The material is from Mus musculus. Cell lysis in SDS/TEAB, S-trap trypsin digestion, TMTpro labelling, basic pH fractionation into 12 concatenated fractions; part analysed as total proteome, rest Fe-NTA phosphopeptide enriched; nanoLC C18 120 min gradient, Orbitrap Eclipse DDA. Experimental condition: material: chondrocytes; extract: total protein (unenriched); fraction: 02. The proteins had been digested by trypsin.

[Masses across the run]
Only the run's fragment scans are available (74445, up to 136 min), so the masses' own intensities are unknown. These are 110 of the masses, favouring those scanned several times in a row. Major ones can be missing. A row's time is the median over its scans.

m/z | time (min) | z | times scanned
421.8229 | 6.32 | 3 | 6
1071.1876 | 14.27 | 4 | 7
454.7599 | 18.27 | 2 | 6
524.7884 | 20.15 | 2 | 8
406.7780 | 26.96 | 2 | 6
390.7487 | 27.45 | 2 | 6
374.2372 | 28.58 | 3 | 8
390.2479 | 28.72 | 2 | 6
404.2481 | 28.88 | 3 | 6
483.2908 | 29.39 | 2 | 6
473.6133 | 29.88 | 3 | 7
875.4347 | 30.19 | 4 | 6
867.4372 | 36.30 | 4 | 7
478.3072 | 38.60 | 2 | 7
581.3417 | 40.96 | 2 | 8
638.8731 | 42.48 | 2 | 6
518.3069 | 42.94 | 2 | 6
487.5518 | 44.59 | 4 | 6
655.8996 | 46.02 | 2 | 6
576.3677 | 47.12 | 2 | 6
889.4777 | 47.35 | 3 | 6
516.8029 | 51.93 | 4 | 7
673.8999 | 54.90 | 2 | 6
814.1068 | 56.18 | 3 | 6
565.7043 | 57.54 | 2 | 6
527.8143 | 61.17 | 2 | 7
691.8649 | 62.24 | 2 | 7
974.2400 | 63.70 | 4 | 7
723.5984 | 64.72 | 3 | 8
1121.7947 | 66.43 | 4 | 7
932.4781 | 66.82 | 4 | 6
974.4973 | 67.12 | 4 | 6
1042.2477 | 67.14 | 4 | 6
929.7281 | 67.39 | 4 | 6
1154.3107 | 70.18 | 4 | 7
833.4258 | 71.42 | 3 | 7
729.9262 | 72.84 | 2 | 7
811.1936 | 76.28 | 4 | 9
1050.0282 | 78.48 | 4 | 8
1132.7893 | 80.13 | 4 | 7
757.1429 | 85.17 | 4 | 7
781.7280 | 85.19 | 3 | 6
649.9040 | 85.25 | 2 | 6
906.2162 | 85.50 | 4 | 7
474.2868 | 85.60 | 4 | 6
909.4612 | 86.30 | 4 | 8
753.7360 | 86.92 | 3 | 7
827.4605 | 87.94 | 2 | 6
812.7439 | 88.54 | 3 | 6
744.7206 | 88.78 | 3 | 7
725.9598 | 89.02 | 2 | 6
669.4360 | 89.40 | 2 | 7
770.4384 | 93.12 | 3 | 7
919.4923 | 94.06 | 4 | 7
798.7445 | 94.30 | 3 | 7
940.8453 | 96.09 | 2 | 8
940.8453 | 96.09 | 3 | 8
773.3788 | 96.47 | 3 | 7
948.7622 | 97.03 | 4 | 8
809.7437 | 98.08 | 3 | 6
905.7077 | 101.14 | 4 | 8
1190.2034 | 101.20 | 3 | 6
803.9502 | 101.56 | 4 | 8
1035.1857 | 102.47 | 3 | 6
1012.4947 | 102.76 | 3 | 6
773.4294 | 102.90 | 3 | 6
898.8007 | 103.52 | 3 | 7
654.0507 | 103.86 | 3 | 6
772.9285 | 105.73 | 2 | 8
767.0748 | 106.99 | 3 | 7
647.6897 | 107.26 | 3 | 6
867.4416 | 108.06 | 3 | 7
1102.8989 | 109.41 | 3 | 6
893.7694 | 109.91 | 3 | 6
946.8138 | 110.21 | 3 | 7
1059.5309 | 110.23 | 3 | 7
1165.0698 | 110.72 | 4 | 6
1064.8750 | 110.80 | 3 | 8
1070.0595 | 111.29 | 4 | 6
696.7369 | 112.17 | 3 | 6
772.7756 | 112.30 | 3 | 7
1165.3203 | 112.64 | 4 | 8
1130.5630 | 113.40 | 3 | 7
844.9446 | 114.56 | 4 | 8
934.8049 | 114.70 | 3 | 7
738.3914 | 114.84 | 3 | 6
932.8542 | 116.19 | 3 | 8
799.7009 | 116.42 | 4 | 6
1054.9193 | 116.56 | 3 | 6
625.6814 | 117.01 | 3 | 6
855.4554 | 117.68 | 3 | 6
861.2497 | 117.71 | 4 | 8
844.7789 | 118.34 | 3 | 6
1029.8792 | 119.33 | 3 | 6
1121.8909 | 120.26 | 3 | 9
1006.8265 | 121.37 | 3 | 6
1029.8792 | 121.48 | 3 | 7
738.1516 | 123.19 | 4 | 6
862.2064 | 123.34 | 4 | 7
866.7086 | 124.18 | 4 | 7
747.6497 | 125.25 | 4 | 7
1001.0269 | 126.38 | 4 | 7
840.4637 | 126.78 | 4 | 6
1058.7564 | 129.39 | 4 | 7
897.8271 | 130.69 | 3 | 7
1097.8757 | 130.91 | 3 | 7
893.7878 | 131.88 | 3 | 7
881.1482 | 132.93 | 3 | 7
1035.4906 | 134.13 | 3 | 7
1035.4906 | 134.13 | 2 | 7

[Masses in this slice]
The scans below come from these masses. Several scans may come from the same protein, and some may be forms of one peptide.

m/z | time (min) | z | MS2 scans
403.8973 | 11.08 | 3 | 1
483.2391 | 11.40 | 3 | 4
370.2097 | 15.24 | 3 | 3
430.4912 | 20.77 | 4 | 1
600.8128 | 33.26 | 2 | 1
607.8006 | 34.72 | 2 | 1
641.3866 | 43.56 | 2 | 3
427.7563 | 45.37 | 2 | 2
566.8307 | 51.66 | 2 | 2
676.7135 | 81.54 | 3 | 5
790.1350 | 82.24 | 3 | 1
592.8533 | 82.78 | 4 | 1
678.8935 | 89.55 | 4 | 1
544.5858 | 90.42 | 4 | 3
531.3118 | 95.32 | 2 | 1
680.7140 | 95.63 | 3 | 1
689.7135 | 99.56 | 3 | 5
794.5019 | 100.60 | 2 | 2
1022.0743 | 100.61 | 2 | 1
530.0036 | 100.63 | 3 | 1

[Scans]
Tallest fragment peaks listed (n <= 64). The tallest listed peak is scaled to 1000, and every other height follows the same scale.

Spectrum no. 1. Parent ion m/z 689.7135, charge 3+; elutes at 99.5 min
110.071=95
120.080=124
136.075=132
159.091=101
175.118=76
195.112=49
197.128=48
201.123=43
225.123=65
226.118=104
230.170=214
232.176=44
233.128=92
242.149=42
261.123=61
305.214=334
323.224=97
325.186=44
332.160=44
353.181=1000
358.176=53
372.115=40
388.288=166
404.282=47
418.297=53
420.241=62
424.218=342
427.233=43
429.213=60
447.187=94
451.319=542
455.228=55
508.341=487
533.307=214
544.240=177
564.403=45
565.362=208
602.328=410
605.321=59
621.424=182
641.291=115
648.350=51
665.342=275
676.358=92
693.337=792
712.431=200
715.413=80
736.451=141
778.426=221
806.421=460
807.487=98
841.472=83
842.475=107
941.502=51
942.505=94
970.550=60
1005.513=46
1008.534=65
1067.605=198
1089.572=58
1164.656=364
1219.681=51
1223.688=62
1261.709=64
Fragment annotation:
451.319	y1
508.341	y2
621.424	y3
736.451	y4
807.487	y5
970.550	y6
1067.605	y7
1164.656	y8
1261.709	y9
533.307	b2
693.337	b3
806.421	b4
665.342	a3
778.426	a4
195.112	PP internal
233.128	PY-CO internal
261.123	PY internal
332.160	PYA internal
358.176	PPY internal
429.213	PPYA internal
447.187	PYAD internal
455.228	PPPY internal
544.240	PPYAD internal
641.291	PPPYAD internal
136.075	imm(Y)
305.214	whole tag
Interpretation: (tmtpro)-PMC(cam)IPPPYADLGK(tmtpro)
Reliability: 99%

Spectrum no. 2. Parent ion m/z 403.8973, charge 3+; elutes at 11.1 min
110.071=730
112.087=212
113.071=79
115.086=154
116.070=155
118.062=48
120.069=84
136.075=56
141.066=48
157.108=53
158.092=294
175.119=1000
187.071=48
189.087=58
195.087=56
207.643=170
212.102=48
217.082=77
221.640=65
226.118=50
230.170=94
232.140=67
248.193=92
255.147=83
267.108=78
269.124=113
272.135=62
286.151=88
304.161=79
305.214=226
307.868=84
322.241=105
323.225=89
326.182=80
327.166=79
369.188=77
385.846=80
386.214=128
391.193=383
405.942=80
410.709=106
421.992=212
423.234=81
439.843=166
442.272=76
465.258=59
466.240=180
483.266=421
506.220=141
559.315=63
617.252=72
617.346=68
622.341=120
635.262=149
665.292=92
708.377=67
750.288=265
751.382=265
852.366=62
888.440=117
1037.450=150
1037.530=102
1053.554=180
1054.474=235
Fragment annotation:
175.119	y1
386.214	y3
483.266	y4
442.272	b1
221.640	b1^2
157.108	y1-H2O
158.092	y1-NH3
272.135	y2-NH3
369.188	y3-NH3
465.258	y4-H2O
466.240	y4-NH3
622.341	y5-NH3
751.382	y6-NH3
110.071	imm(H)
112.087	imm(R-NH3)
305.214	whole tag
Interpretation: (tmtpro)-HERPPNR
Reliability: 90%
Apparently also in the isolation window: (tmtpro)-RDEDSER, 3+, precursor 404.20. Ions: y2 304.161, y3 391.193, y4 506.220, y5 635.262, y6 750.288

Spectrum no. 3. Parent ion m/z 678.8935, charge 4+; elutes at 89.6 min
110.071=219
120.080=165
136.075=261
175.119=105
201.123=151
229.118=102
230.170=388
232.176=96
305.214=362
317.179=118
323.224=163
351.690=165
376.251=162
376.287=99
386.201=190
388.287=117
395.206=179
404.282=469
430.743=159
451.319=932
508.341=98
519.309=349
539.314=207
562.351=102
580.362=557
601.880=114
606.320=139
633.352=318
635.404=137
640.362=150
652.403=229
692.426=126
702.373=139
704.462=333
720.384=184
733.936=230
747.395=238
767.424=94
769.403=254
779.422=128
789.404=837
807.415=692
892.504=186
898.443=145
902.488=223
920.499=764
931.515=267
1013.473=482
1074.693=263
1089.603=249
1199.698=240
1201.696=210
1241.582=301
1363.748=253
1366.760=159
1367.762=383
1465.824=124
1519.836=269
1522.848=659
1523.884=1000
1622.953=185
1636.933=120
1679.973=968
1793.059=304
Fragment annotation:
451.319	y1
704.462	y4
1074.693	y7
601.880	y8^2
652.403	y9^2
733.936	y10^2
1523.884	y11
1622.953	y12
1679.973	y13
1793.059	y14
404.282	b1
519.309	b2
633.352	b3
720.384	b4
807.415	b5
920.499	b6
702.373	b4-H2O
789.404	b5-H2O
902.488	b6-H2O
376.287	a1
779.422	a5
892.504	a6
201.123	SL internal
136.075	imm(Y)
305.214	whole tag
Interpretation: (tmtpro)-VN(deam)NSSLIGVGYTQTLRPGVK(tmtpro)
Reliability: 95%

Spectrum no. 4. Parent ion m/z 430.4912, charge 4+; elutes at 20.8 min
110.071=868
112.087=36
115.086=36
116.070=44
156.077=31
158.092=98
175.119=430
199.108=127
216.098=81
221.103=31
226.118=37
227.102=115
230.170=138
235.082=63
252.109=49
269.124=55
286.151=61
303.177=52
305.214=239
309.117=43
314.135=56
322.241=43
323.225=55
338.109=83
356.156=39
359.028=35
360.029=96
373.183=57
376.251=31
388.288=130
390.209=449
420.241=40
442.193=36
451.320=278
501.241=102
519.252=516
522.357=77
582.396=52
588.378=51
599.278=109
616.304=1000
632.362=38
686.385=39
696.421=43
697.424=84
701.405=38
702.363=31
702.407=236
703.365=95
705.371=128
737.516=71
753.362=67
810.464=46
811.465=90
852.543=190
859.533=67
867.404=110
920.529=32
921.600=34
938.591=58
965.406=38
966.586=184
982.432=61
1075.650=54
Fragment annotation:
175.119	y1
303.177	y2
390.209	y3
519.252	y4
616.304	y5
753.362	y6
867.404	y7
982.432	y8
737.516	b1
852.543	b2
966.586	b3
158.092	y1-NH3
286.151	y2-NH3
373.183	y3-NH3
501.241	y4-H2O
599.278	y5-NH3
965.406	y8-NH3
938.591	a3
199.108	PE-CO internal
216.098	SQ internal
227.102	PE internal
252.109	NH internal
314.135	PES internal
442.193	PESQ internal
110.071	imm(H)
112.087	imm(R-NH3)
305.214	whole tag
Interpretation: (tmtpro)-K(tmtpro)N(deam)NHPESQR
Reliability: 98%

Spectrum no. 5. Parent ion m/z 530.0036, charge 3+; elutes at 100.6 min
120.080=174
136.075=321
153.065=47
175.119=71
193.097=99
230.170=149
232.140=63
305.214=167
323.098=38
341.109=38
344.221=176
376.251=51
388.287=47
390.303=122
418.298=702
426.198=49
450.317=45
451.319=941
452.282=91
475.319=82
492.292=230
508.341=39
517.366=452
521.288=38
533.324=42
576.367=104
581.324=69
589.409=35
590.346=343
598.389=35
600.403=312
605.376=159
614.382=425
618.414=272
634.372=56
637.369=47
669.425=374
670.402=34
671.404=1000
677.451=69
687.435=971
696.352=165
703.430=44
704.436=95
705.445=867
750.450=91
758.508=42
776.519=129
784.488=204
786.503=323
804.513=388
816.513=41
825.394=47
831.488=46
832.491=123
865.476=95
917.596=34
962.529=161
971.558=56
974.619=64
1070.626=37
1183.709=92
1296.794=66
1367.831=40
Fragment annotation:
451.319	y1
614.382	y2
671.404	y3
784.488	y4
418.298	b1
517.366	b2
618.414	b3
705.445	b4
804.513	b5
917.596	b6
974.619	b7
600.403	b3-H2O
687.435	b4-H2O
786.503	b5-H2O
390.303	a1
677.451	a4
776.519	a5
136.075	imm(Y)
305.214	whole tag
Interpretation: (tmtpro)-IVTSVLGYK(tmtpro)
Reliability: 99%

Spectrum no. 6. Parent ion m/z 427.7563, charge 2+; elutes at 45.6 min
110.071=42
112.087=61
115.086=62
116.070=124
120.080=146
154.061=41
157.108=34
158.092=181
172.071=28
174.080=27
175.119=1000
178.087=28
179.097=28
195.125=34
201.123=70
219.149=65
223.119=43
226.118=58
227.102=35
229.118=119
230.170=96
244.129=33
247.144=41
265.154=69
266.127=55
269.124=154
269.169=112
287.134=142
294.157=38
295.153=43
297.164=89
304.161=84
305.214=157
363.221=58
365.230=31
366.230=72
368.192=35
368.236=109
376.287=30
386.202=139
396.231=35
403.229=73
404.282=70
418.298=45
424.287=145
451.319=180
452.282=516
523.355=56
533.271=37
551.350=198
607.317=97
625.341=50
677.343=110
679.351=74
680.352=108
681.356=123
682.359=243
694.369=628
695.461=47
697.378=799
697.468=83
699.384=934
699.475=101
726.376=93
Fragment annotation: -
Interpretation: unassigned

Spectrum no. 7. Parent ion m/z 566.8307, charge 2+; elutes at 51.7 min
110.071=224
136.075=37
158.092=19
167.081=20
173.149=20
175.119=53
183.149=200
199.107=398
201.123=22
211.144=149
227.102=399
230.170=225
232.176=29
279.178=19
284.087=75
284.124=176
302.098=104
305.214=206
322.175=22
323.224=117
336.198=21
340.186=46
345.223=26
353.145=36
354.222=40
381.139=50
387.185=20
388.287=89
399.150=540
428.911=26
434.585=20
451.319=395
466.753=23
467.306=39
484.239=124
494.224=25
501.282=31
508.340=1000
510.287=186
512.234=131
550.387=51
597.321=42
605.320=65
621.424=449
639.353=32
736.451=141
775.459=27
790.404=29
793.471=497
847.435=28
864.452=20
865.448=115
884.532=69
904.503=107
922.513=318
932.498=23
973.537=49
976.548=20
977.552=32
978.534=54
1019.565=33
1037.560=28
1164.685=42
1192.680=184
Fragment annotation:
451.319	y1
508.340	y2
621.424	y3
736.451	y4
793.471	y5
922.513	y6
1019.565	y7
510.287	y7^2
211.144	b2
340.186	b3
512.234	b5
775.459	y5-H2O
904.503	y6-H2O
501.282	y7-H2O^2
322.175	b3-H2O
494.224	b5-H2O
183.149	a2
484.239	a5
199.107	PE-CO internal
227.102	PE internal
284.087	EGD-H2O internal
284.124	PEG internal
302.098	EGD internal
399.150	PEGD internal
305.214	whole tag
Interpretation: LPEGDLGK(tmtpro)
Reliability: 99%

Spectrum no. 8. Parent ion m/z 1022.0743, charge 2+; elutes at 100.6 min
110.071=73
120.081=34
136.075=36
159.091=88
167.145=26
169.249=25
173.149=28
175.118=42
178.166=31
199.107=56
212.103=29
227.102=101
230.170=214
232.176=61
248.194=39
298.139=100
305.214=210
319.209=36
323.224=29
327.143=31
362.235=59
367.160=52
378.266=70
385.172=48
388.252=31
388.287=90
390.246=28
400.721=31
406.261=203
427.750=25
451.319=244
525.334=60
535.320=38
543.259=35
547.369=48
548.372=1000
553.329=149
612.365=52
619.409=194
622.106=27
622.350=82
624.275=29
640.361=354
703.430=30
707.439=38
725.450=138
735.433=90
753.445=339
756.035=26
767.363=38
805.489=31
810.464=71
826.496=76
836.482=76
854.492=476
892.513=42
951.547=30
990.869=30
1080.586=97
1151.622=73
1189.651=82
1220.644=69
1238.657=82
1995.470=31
Fragment annotation:
451.319	y1
548.372	y2
619.409	y3
805.489	y4
892.513	y5
1189.651	y8
406.261	b1
553.329	b2
640.361	b3
753.445	b4
854.492	b5
951.547	b6
1080.586	b7
1151.622	b8
1238.657	b9
535.320	b2-H2O
622.350	b3-H2O
735.433	b4-H2O
836.482	b5-H2O
1220.644	b9-H2O
378.266	a1
525.334	a2
612.365	a3
725.450	a4
826.496	a5
199.107	TP internal
227.102	PE internal
298.139	PEA internal
385.172	PEAS internal
120.081	imm(F)
159.091	imm(W)
305.214	whole tag
Interpretation: (tmtpro)-TFSLTPEASWAPK(tmtpro)
Reliability: 99%

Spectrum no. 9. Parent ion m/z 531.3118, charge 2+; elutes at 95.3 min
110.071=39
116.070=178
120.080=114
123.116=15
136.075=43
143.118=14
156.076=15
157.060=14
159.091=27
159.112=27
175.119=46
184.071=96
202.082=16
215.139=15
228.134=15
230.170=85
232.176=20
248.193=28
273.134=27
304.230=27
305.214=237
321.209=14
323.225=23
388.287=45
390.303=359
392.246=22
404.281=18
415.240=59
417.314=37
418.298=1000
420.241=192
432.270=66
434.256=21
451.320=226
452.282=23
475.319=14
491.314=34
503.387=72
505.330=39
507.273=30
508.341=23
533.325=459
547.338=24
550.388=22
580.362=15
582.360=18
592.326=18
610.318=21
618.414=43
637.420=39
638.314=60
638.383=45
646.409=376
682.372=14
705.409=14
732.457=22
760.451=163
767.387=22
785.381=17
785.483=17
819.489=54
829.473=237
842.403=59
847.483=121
Fragment annotation:
116.070	y1
215.139	y2
420.241	b1
533.325	b2
646.409	b3
760.451	b4
847.483	b5
829.473	b5-H2O
392.246	a1
505.330	a2
618.414	a3
732.457	a4
819.489	a5
305.214	whole tag
Interpretation: (tmtpro)-DLLNSVP
Reliability: 98%

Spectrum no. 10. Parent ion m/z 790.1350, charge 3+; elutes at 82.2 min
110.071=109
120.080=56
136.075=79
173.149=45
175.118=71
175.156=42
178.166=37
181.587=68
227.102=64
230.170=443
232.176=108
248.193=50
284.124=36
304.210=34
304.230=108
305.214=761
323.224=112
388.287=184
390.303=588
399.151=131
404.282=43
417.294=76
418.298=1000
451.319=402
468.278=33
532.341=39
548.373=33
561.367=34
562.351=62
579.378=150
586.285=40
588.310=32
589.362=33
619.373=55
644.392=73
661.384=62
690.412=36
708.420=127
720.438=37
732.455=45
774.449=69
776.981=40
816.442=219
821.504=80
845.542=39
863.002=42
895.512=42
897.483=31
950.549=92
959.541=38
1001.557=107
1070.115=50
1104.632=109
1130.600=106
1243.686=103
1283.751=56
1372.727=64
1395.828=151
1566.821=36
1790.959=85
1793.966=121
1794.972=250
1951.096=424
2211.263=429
Fragment annotation:
451.319	y1
579.378	y2
708.420	y3
821.504	y4
950.549	y5
720.438	y7^2
776.981	y8^2
863.002	y10^2
1951.096	y12
418.298	b1
644.392	b3
816.442	b5
774.449	b9^2
895.512	b11^2
959.541	b12^2
561.367	y2-H2O
562.351	y2-NH3
690.412	y3-H2O
390.303	a1
227.102	PE internal
284.124	PEG internal
399.151	PEGD internal
619.373	GK(tmtpro)E internal
732.455	LGK(tmtpro)E internal
305.214	whole tag
Interpretation: (tmtpro)-LPEGDLGK(tmtpro)EIEQK(tmtpro)
Reliability: 99%

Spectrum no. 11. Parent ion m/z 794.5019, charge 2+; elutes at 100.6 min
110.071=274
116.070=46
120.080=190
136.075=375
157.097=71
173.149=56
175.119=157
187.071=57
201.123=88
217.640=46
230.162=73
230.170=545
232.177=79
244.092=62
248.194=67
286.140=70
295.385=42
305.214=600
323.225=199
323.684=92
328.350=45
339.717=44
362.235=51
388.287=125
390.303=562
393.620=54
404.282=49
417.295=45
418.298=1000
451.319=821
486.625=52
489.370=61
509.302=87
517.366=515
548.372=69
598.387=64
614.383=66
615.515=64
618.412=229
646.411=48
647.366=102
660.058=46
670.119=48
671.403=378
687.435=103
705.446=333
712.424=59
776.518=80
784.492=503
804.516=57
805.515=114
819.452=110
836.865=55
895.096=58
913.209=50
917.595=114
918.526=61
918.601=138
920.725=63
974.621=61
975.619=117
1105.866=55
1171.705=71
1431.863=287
The same neutral mass as scan 5, at another charge and at about the same time. The peaks in common include scan 5's b4, b5, b6, b7, y1, y2, y3 and y4.
Fragment annotation:
451.319	y1
614.383	y2
671.403	y3
784.492	y4
418.298	b1
517.366	b2
618.412	b3
705.446	b4
804.516	b5
917.595	b6
974.621	b7
687.435	b4-H2O
390.303	a1
489.370	a2
776.518	a5
201.123	VT internal
136.075	imm(Y)
305.214	whole tag
Interpretation: (tmtpro)-IVTSVLGYK(tmtpro)
Reliability: 99%

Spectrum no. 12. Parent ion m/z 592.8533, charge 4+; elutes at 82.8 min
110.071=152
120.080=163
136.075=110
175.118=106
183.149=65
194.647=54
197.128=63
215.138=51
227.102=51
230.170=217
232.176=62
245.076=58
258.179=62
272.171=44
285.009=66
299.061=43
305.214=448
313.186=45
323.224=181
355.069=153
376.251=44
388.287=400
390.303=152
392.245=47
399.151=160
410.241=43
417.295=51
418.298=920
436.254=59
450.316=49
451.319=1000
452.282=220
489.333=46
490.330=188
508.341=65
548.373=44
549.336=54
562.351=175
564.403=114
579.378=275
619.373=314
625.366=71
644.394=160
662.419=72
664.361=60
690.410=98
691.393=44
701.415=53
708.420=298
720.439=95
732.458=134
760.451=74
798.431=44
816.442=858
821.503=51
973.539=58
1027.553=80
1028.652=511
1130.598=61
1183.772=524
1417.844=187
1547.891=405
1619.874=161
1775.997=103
The same neutral mass as scan 10, in a different charge state. Shared peaks include scan 10's b1, b3, b5, y1, y2, y3, y4 and y7^2.
Fragment annotation:
451.319	y1
579.378	y2
708.420	y3
821.503	y4
720.439	y7^2
418.298	b1
644.394	b3
701.415	b4
816.442	b5
1547.891	b9
562.351	y2-NH3
690.410	y3-H2O
691.393	y3-NH3
798.431	b5-H2O
390.303	a1
227.102	PE internal
399.151	PEGD internal
490.330	GK(tmtpro) internal
619.373	GK(tmtpro)E internal
732.458	LGK(tmtpro)E internal
305.214	whole tag
Interpretation: (tmtpro)-LPEGDLGK(tmtpro)EIEQK(tmtpro)
Reliability: 99%

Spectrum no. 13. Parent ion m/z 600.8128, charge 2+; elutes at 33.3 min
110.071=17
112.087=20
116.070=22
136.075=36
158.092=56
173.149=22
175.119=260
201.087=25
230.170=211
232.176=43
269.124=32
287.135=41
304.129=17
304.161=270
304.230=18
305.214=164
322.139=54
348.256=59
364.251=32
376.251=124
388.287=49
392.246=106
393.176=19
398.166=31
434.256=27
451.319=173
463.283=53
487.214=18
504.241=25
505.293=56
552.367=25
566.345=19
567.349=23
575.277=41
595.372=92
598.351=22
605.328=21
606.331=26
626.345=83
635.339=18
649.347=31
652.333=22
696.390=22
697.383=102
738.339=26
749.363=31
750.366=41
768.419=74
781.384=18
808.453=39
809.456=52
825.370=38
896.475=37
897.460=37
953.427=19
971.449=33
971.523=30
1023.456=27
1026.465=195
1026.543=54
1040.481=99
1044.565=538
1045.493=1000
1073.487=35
Fragment annotation:
175.119	y1
304.161	y2
504.241	y4
575.277	y5
738.339	y6
825.370	y7
376.251	b1
463.283	b2
626.345	b3
697.383	b4
768.419	b5
897.460	b6
158.092	y1-NH3
287.135	y2-NH3
487.214	y4-NH3
348.256	a1
598.351	a3
304.129	SYA-H2O internal
322.139	SYA internal
393.176	SYAA internal
112.087	imm(R-NH3)
136.075	imm(Y)
305.214	whole tag
Interpretation: (tmtpro)-ASYAAEER
Reliability: 99%

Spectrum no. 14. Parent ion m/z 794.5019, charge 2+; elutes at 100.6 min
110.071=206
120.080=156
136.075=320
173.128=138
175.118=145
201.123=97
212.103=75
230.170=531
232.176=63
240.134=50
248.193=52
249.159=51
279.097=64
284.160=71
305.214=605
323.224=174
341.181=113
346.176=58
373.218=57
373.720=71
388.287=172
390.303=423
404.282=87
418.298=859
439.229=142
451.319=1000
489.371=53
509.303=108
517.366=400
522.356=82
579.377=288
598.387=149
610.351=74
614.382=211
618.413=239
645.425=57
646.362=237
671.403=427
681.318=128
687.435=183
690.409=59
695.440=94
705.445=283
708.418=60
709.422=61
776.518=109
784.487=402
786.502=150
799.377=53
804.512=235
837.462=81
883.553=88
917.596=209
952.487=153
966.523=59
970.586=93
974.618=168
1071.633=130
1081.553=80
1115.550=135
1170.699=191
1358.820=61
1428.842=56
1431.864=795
Same precursor as scan 11 and at about the same time. Shared peaks include that scan's b4, b5, b6, b7, y1, y2, y3 and y4.
Fragment annotation:
451.319	y1
614.382	y2
671.403	y3
784.487	y4
883.553	y5
970.586	y6
1071.633	y7
1170.699	y8
418.298	b1
517.366	b2
618.413	b3
705.445	b4
804.512	b5
917.596	b6
974.618	b7
687.435	b4-H2O
786.502	b5-H2O
390.303	a1
489.371	a2
776.518	a5
173.128	VT-CO internal
201.123	VT internal
136.075	imm(Y)
305.214	whole tag
Interpretation: (tmtpro)-IVTSVLGYK(tmtpro)
Reliability: 99%

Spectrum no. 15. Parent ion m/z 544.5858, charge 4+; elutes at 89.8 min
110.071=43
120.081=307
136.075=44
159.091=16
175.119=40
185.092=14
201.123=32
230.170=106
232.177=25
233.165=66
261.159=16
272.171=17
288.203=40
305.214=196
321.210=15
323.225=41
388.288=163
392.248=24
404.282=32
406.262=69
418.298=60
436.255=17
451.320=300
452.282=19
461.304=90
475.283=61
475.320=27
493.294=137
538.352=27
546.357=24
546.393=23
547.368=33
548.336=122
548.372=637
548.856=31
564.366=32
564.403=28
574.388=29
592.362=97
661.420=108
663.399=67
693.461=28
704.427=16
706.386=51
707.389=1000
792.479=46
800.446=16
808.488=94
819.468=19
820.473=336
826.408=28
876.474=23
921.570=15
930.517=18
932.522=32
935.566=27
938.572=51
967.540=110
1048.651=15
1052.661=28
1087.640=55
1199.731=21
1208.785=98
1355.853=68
Fragment annotation:
451.320	y1
548.372	y2
663.399	y3
1208.785	y5
1355.853	y6
792.479	y8^2
406.262	b1
493.294	b2
592.362	b3
707.389	b4
820.473	b5
967.540	b6
475.283	b2-H2O
564.366	a3
233.165	IF-CO internal
261.159	IF internal
546.393	IK(tmtpro) internal
548.336	K(tmtpro)D internal
661.420	IK(tmtpro)D internal
693.461	FIK(tmtpro) internal
808.488	FIK(tmtpro)D internal
120.081	imm(F)
305.214	whole tag
Interpretation: (tmtpro)-TSVDIFIK(tmtpro)DPK(tmtpro)
Reliability: 99%

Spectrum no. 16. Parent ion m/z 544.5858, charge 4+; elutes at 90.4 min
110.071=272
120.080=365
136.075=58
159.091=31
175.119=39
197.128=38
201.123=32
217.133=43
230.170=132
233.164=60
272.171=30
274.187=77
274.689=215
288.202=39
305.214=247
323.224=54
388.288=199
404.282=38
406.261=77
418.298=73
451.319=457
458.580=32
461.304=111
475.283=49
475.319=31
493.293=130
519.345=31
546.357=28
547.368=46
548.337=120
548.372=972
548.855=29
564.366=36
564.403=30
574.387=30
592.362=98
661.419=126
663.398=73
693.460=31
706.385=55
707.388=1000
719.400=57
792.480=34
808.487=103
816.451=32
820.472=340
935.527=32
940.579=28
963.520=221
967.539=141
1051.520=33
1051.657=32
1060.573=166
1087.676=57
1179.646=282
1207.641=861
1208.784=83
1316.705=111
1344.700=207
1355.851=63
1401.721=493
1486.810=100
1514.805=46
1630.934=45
The same precursor as scan 15. The peaks in common include that scan's b5, b6, y1, y2, y3, y5, y6 and y8^2.
Fragment annotation:
451.319	y1
548.372	y2
274.689	y2^2
663.398	y3
1208.784	y5
1355.851	y6
792.480	y8^2
406.261	b1
493.293	b2
592.362	b3
707.388	b4
820.472	b5
967.539	b6
475.283	b2-H2O
564.366	a3
548.337	K(tmtpro)D internal
661.419	IK(tmtpro)D internal
693.460	FIK(tmtpro) internal
808.487	FIK(tmtpro)D internal
120.080	imm(F)
305.214	whole tag
Interpretation: (tmtpro)-TSVDIFIK(tmtpro)DPK(tmtpro)
Reliability: 99%

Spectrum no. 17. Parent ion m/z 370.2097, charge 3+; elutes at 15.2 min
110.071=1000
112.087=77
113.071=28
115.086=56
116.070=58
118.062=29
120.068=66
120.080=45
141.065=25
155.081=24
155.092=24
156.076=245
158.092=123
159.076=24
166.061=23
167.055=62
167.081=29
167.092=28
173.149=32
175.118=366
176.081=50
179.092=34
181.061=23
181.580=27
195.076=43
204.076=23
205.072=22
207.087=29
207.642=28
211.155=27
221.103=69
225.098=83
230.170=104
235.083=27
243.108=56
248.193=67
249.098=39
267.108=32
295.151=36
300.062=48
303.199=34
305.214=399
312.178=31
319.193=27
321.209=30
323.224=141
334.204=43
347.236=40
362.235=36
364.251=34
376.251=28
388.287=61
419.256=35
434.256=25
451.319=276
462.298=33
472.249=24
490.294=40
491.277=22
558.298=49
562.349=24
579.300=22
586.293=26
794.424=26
Fragment annotation: -
Interpretation: no peptide assigned

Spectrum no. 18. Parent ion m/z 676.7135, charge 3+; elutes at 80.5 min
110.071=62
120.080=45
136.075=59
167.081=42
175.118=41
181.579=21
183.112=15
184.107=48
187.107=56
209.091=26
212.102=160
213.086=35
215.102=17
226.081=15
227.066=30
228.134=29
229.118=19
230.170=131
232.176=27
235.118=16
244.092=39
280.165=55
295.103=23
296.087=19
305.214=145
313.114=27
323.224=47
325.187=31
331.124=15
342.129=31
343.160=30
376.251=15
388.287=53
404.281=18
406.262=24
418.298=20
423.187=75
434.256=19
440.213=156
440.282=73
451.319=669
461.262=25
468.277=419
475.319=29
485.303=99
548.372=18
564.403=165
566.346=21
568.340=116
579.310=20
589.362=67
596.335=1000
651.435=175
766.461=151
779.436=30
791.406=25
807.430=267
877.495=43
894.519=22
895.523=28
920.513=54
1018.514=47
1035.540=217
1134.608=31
Fragment annotation:
451.319	y1
564.403	y2
651.435	y3
766.461	y4
894.519	y5
468.277	b1
596.335	b2
807.430	b4
920.513	b5
1035.540	b6
1134.608	b7
877.495	y5-NH3
579.310	b2-NH3
1018.514	b6-NH3
440.282	a1
568.340	a2
779.436	a4
184.107	PN-CO internal
187.107	DV-CO internal
212.102	PN internal
215.102	DV internal
228.134	NI internal
229.118	ID internal
244.092	QD internal
313.114	QDS-H2O internal
325.187	PNI internal
331.124	QDS internal
343.160	NID internal
440.213	PNID internal
136.075	imm(Y)
305.214	whole tag
Interpretation: (tmtpro)-YQPNIDVQDSIK(tmtpro)
Reliability: 99%

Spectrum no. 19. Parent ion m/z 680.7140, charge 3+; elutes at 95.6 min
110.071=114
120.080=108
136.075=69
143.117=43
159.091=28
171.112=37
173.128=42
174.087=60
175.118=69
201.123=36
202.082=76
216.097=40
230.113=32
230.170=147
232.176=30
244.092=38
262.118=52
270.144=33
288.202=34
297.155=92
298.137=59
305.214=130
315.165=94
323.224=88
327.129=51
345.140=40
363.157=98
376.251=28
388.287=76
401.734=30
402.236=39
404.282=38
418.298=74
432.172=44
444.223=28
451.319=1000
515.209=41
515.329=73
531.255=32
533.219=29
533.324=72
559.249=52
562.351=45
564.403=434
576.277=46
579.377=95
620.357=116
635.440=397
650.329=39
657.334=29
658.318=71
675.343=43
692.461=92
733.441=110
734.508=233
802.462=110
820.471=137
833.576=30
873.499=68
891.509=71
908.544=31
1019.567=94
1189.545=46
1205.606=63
Fragment annotation:
451.319	y1
564.403	y2
635.440	y3
734.508	y4
833.576	y5
202.082	b2
315.165	b3
576.277	b6
675.343	b7
297.155	b3-H2O
298.137	b3-NH3
559.249	b6-NH3
657.334	b7-H2O
658.318	b7-NH3
1189.545	b12-H2O
174.087	a2
143.117	LG-CO internal
171.112	LG internal
173.128	SL-CO internal
201.123	SL internal
216.097	QD-CO internal
230.113	TQ internal
244.092	QD internal
262.118	GGF internal
327.129	TQD-H2O internal
345.140	TQD internal
432.172	STQD internal
120.080	imm(F)
305.214	whole tag
Interpretation: NSLGGFVSTQDTVVALK(tmtpro)
Reliability: 99%

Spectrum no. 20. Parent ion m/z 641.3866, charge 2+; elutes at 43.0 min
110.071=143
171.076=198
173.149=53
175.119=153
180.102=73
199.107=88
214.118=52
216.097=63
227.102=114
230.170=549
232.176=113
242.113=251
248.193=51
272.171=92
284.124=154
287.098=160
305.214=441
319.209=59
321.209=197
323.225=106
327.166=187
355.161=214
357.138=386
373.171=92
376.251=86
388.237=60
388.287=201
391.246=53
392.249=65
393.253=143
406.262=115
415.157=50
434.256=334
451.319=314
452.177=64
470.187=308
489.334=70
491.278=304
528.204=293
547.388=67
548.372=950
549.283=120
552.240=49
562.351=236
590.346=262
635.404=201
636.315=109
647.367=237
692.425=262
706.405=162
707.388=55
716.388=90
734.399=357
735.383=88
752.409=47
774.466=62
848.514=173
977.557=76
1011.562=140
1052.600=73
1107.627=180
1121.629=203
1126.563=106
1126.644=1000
Fragment annotation:
451.319	y1
548.372	y2
635.404	y3
692.425	y4
848.514	y6
434.256	b1
491.278	b2
590.346	b3
647.367	b4
734.399	b5
774.466	y5-NH3
716.388	b5-H2O
406.262	a1
562.351	a3
706.405	a5
214.118	GVG internal
242.113	GSP internal
305.214	whole tag
Interpretation: (tmtpro)-EGVGSPK(tmtpro)
Reliability: 99%

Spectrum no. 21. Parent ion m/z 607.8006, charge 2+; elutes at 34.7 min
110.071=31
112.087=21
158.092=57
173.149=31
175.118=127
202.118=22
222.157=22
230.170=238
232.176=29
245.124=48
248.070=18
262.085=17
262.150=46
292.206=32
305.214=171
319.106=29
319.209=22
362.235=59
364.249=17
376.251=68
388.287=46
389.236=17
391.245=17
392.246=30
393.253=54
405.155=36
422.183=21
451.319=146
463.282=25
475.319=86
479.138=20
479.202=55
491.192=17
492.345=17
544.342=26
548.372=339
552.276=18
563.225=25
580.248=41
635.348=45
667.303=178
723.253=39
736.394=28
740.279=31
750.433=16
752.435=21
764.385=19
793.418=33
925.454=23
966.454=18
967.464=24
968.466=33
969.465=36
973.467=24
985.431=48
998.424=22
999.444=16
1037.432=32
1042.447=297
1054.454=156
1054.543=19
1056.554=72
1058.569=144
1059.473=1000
Fragment annotation:
175.118	y1
262.150	y2
422.183	y3
479.202	y4
580.248	y5
740.279	y6
362.235	b1
475.319	b2
635.348	b3
736.394	b4
793.418	b5
158.092	y1-NH3
245.124	y2-NH3
405.155	y3-NH3
563.225	y5-NH3
723.253	y6-NH3
112.087	imm(R-NH3)
305.214	whole tag
Interpretation: (tmtpro)-GLC(cam)TGC(cam)SR
Reliability: 99%

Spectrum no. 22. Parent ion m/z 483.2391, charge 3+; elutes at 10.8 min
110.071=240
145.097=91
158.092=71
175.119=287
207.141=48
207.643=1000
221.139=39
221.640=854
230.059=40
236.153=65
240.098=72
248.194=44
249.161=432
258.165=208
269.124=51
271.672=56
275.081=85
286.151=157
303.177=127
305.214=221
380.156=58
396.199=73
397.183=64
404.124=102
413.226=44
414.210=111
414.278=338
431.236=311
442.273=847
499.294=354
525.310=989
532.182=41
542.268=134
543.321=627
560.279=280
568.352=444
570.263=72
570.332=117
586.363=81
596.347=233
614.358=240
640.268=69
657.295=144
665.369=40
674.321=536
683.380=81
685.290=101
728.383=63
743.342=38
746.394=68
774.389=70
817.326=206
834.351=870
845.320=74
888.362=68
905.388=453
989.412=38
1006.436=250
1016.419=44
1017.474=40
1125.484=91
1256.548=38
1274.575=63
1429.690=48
Fragment annotation:
175.119	y1
303.177	y2
431.236	y3
560.279	y4
674.321	y5
834.351	y6
905.388	y7
1006.436	y8
442.273	b1
221.640	b1^2
543.321	b2
614.358	b3
774.389	b4
1017.474	b6
158.092	y1-NH3
286.151	y2-NH3
413.226	y3-H2O
414.210	y3-NH3
542.268	y4-H2O
657.295	y5-NH3
817.326	y6-NH3
888.362	y7-NH3
989.412	y8-NH3
525.310	b2-H2O
596.347	b3-H2O
414.278	a1
586.363	a3
746.394	a4
275.081	C(cam)N internal
404.124	C(cam)NE internal
532.182	C(cam)NEQ internal
110.071	imm(H)
305.214	whole tag
Interpretation: (tmtpro)-HTAC(cam)NEQQR
Reliability: 99%

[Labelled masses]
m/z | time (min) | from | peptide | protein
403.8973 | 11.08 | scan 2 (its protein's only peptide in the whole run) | (tmtpro)-HERPPNR | Tp53bp2 (rests on one peptide)
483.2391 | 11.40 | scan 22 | (tmtpro)-HTAC(cam)NEQQR | Ubr4
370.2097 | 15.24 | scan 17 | not assigned | -
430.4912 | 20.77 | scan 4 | (tmtpro)-K(tmtpro)N(deam)NHPESQR | Cd109
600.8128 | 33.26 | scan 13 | (tmtpro)-ASYAAEER | Vps16
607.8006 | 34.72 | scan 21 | (tmtpro)-GLC(cam)TGC(cam)SR | Ubr4
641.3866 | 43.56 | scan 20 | (tmtpro)-EGVGSPK(tmtpro) | Ubr4
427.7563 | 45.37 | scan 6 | not assigned | -
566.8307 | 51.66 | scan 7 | LPEGDLGK(tmtpro) | Eif5a
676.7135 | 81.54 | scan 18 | (tmtpro)-YQPNIDVQDSIK(tmtpro) | Cd109
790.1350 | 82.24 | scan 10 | (tmtpro)-LPEGDLGK(tmtpro)EIEQK(tmtpro) | Eif5a
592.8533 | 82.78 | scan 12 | (tmtpro)-LPEGDLGK(tmtpro)EIEQK(tmtpro) | Eif5a
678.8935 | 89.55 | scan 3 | (tmtpro)-VN(deam)NSSLIGVGYTQTLRPGVK(tmtpro) | Vdac2
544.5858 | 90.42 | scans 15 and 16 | (tmtpro)-TSVDIFIK(tmtpro)DPK(tmtpro) | Cd109
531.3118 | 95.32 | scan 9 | (tmtpro)-DLLNSVP | Ubr4
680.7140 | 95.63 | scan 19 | NSLGGFVSTQDTVVALK(tmtpro) | Cd109
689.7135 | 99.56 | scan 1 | (tmtpro)-PMC(cam)IPPPYADLGK(tmtpro) | Vdac2
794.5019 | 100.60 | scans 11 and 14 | (tmtpro)-IVTSVLGYK(tmtpro) | Cd109
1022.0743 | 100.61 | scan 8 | (tmtpro)-TFSLTPEASWAPK(tmtpro) | Cd109
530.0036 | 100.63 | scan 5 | (tmtpro)-IVTSVLGYK(tmtpro) | Cd109

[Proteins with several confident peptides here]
- Scans 1 and 3: 2 peptides of Non-selective voltage-gated ion channel VDAC2 (Vdac2, Q60930). These scans cover residues 12-24 and 249-268 of its 295 residues.
- Scans 4, 5, 8, 11, 14, 15, 16, 18 and 19: 6 peptides of CD109 antigen (Cd109, Q8R422). These scans cover residues 161-171, 402-410, 518-530, 1054-1062, 1064-1075 and 1174-1190 of its 1442 residues.
- Scans 7, 10 and 12: 2 peptides of Eukaryotic translation initiation factor 5A-1 (Eif5a, P63242). These scans cover residues 114-126 of its 154 residues.
- Scans 9, 20, 21 and 22: 4 peptides of E3 ubiquitin-protein ligase UBR4 (Ubr4, A2AN08). These scans cover residues 135-142, 453-459, 2217-2225 and 5174-5180 of its 5180 residues.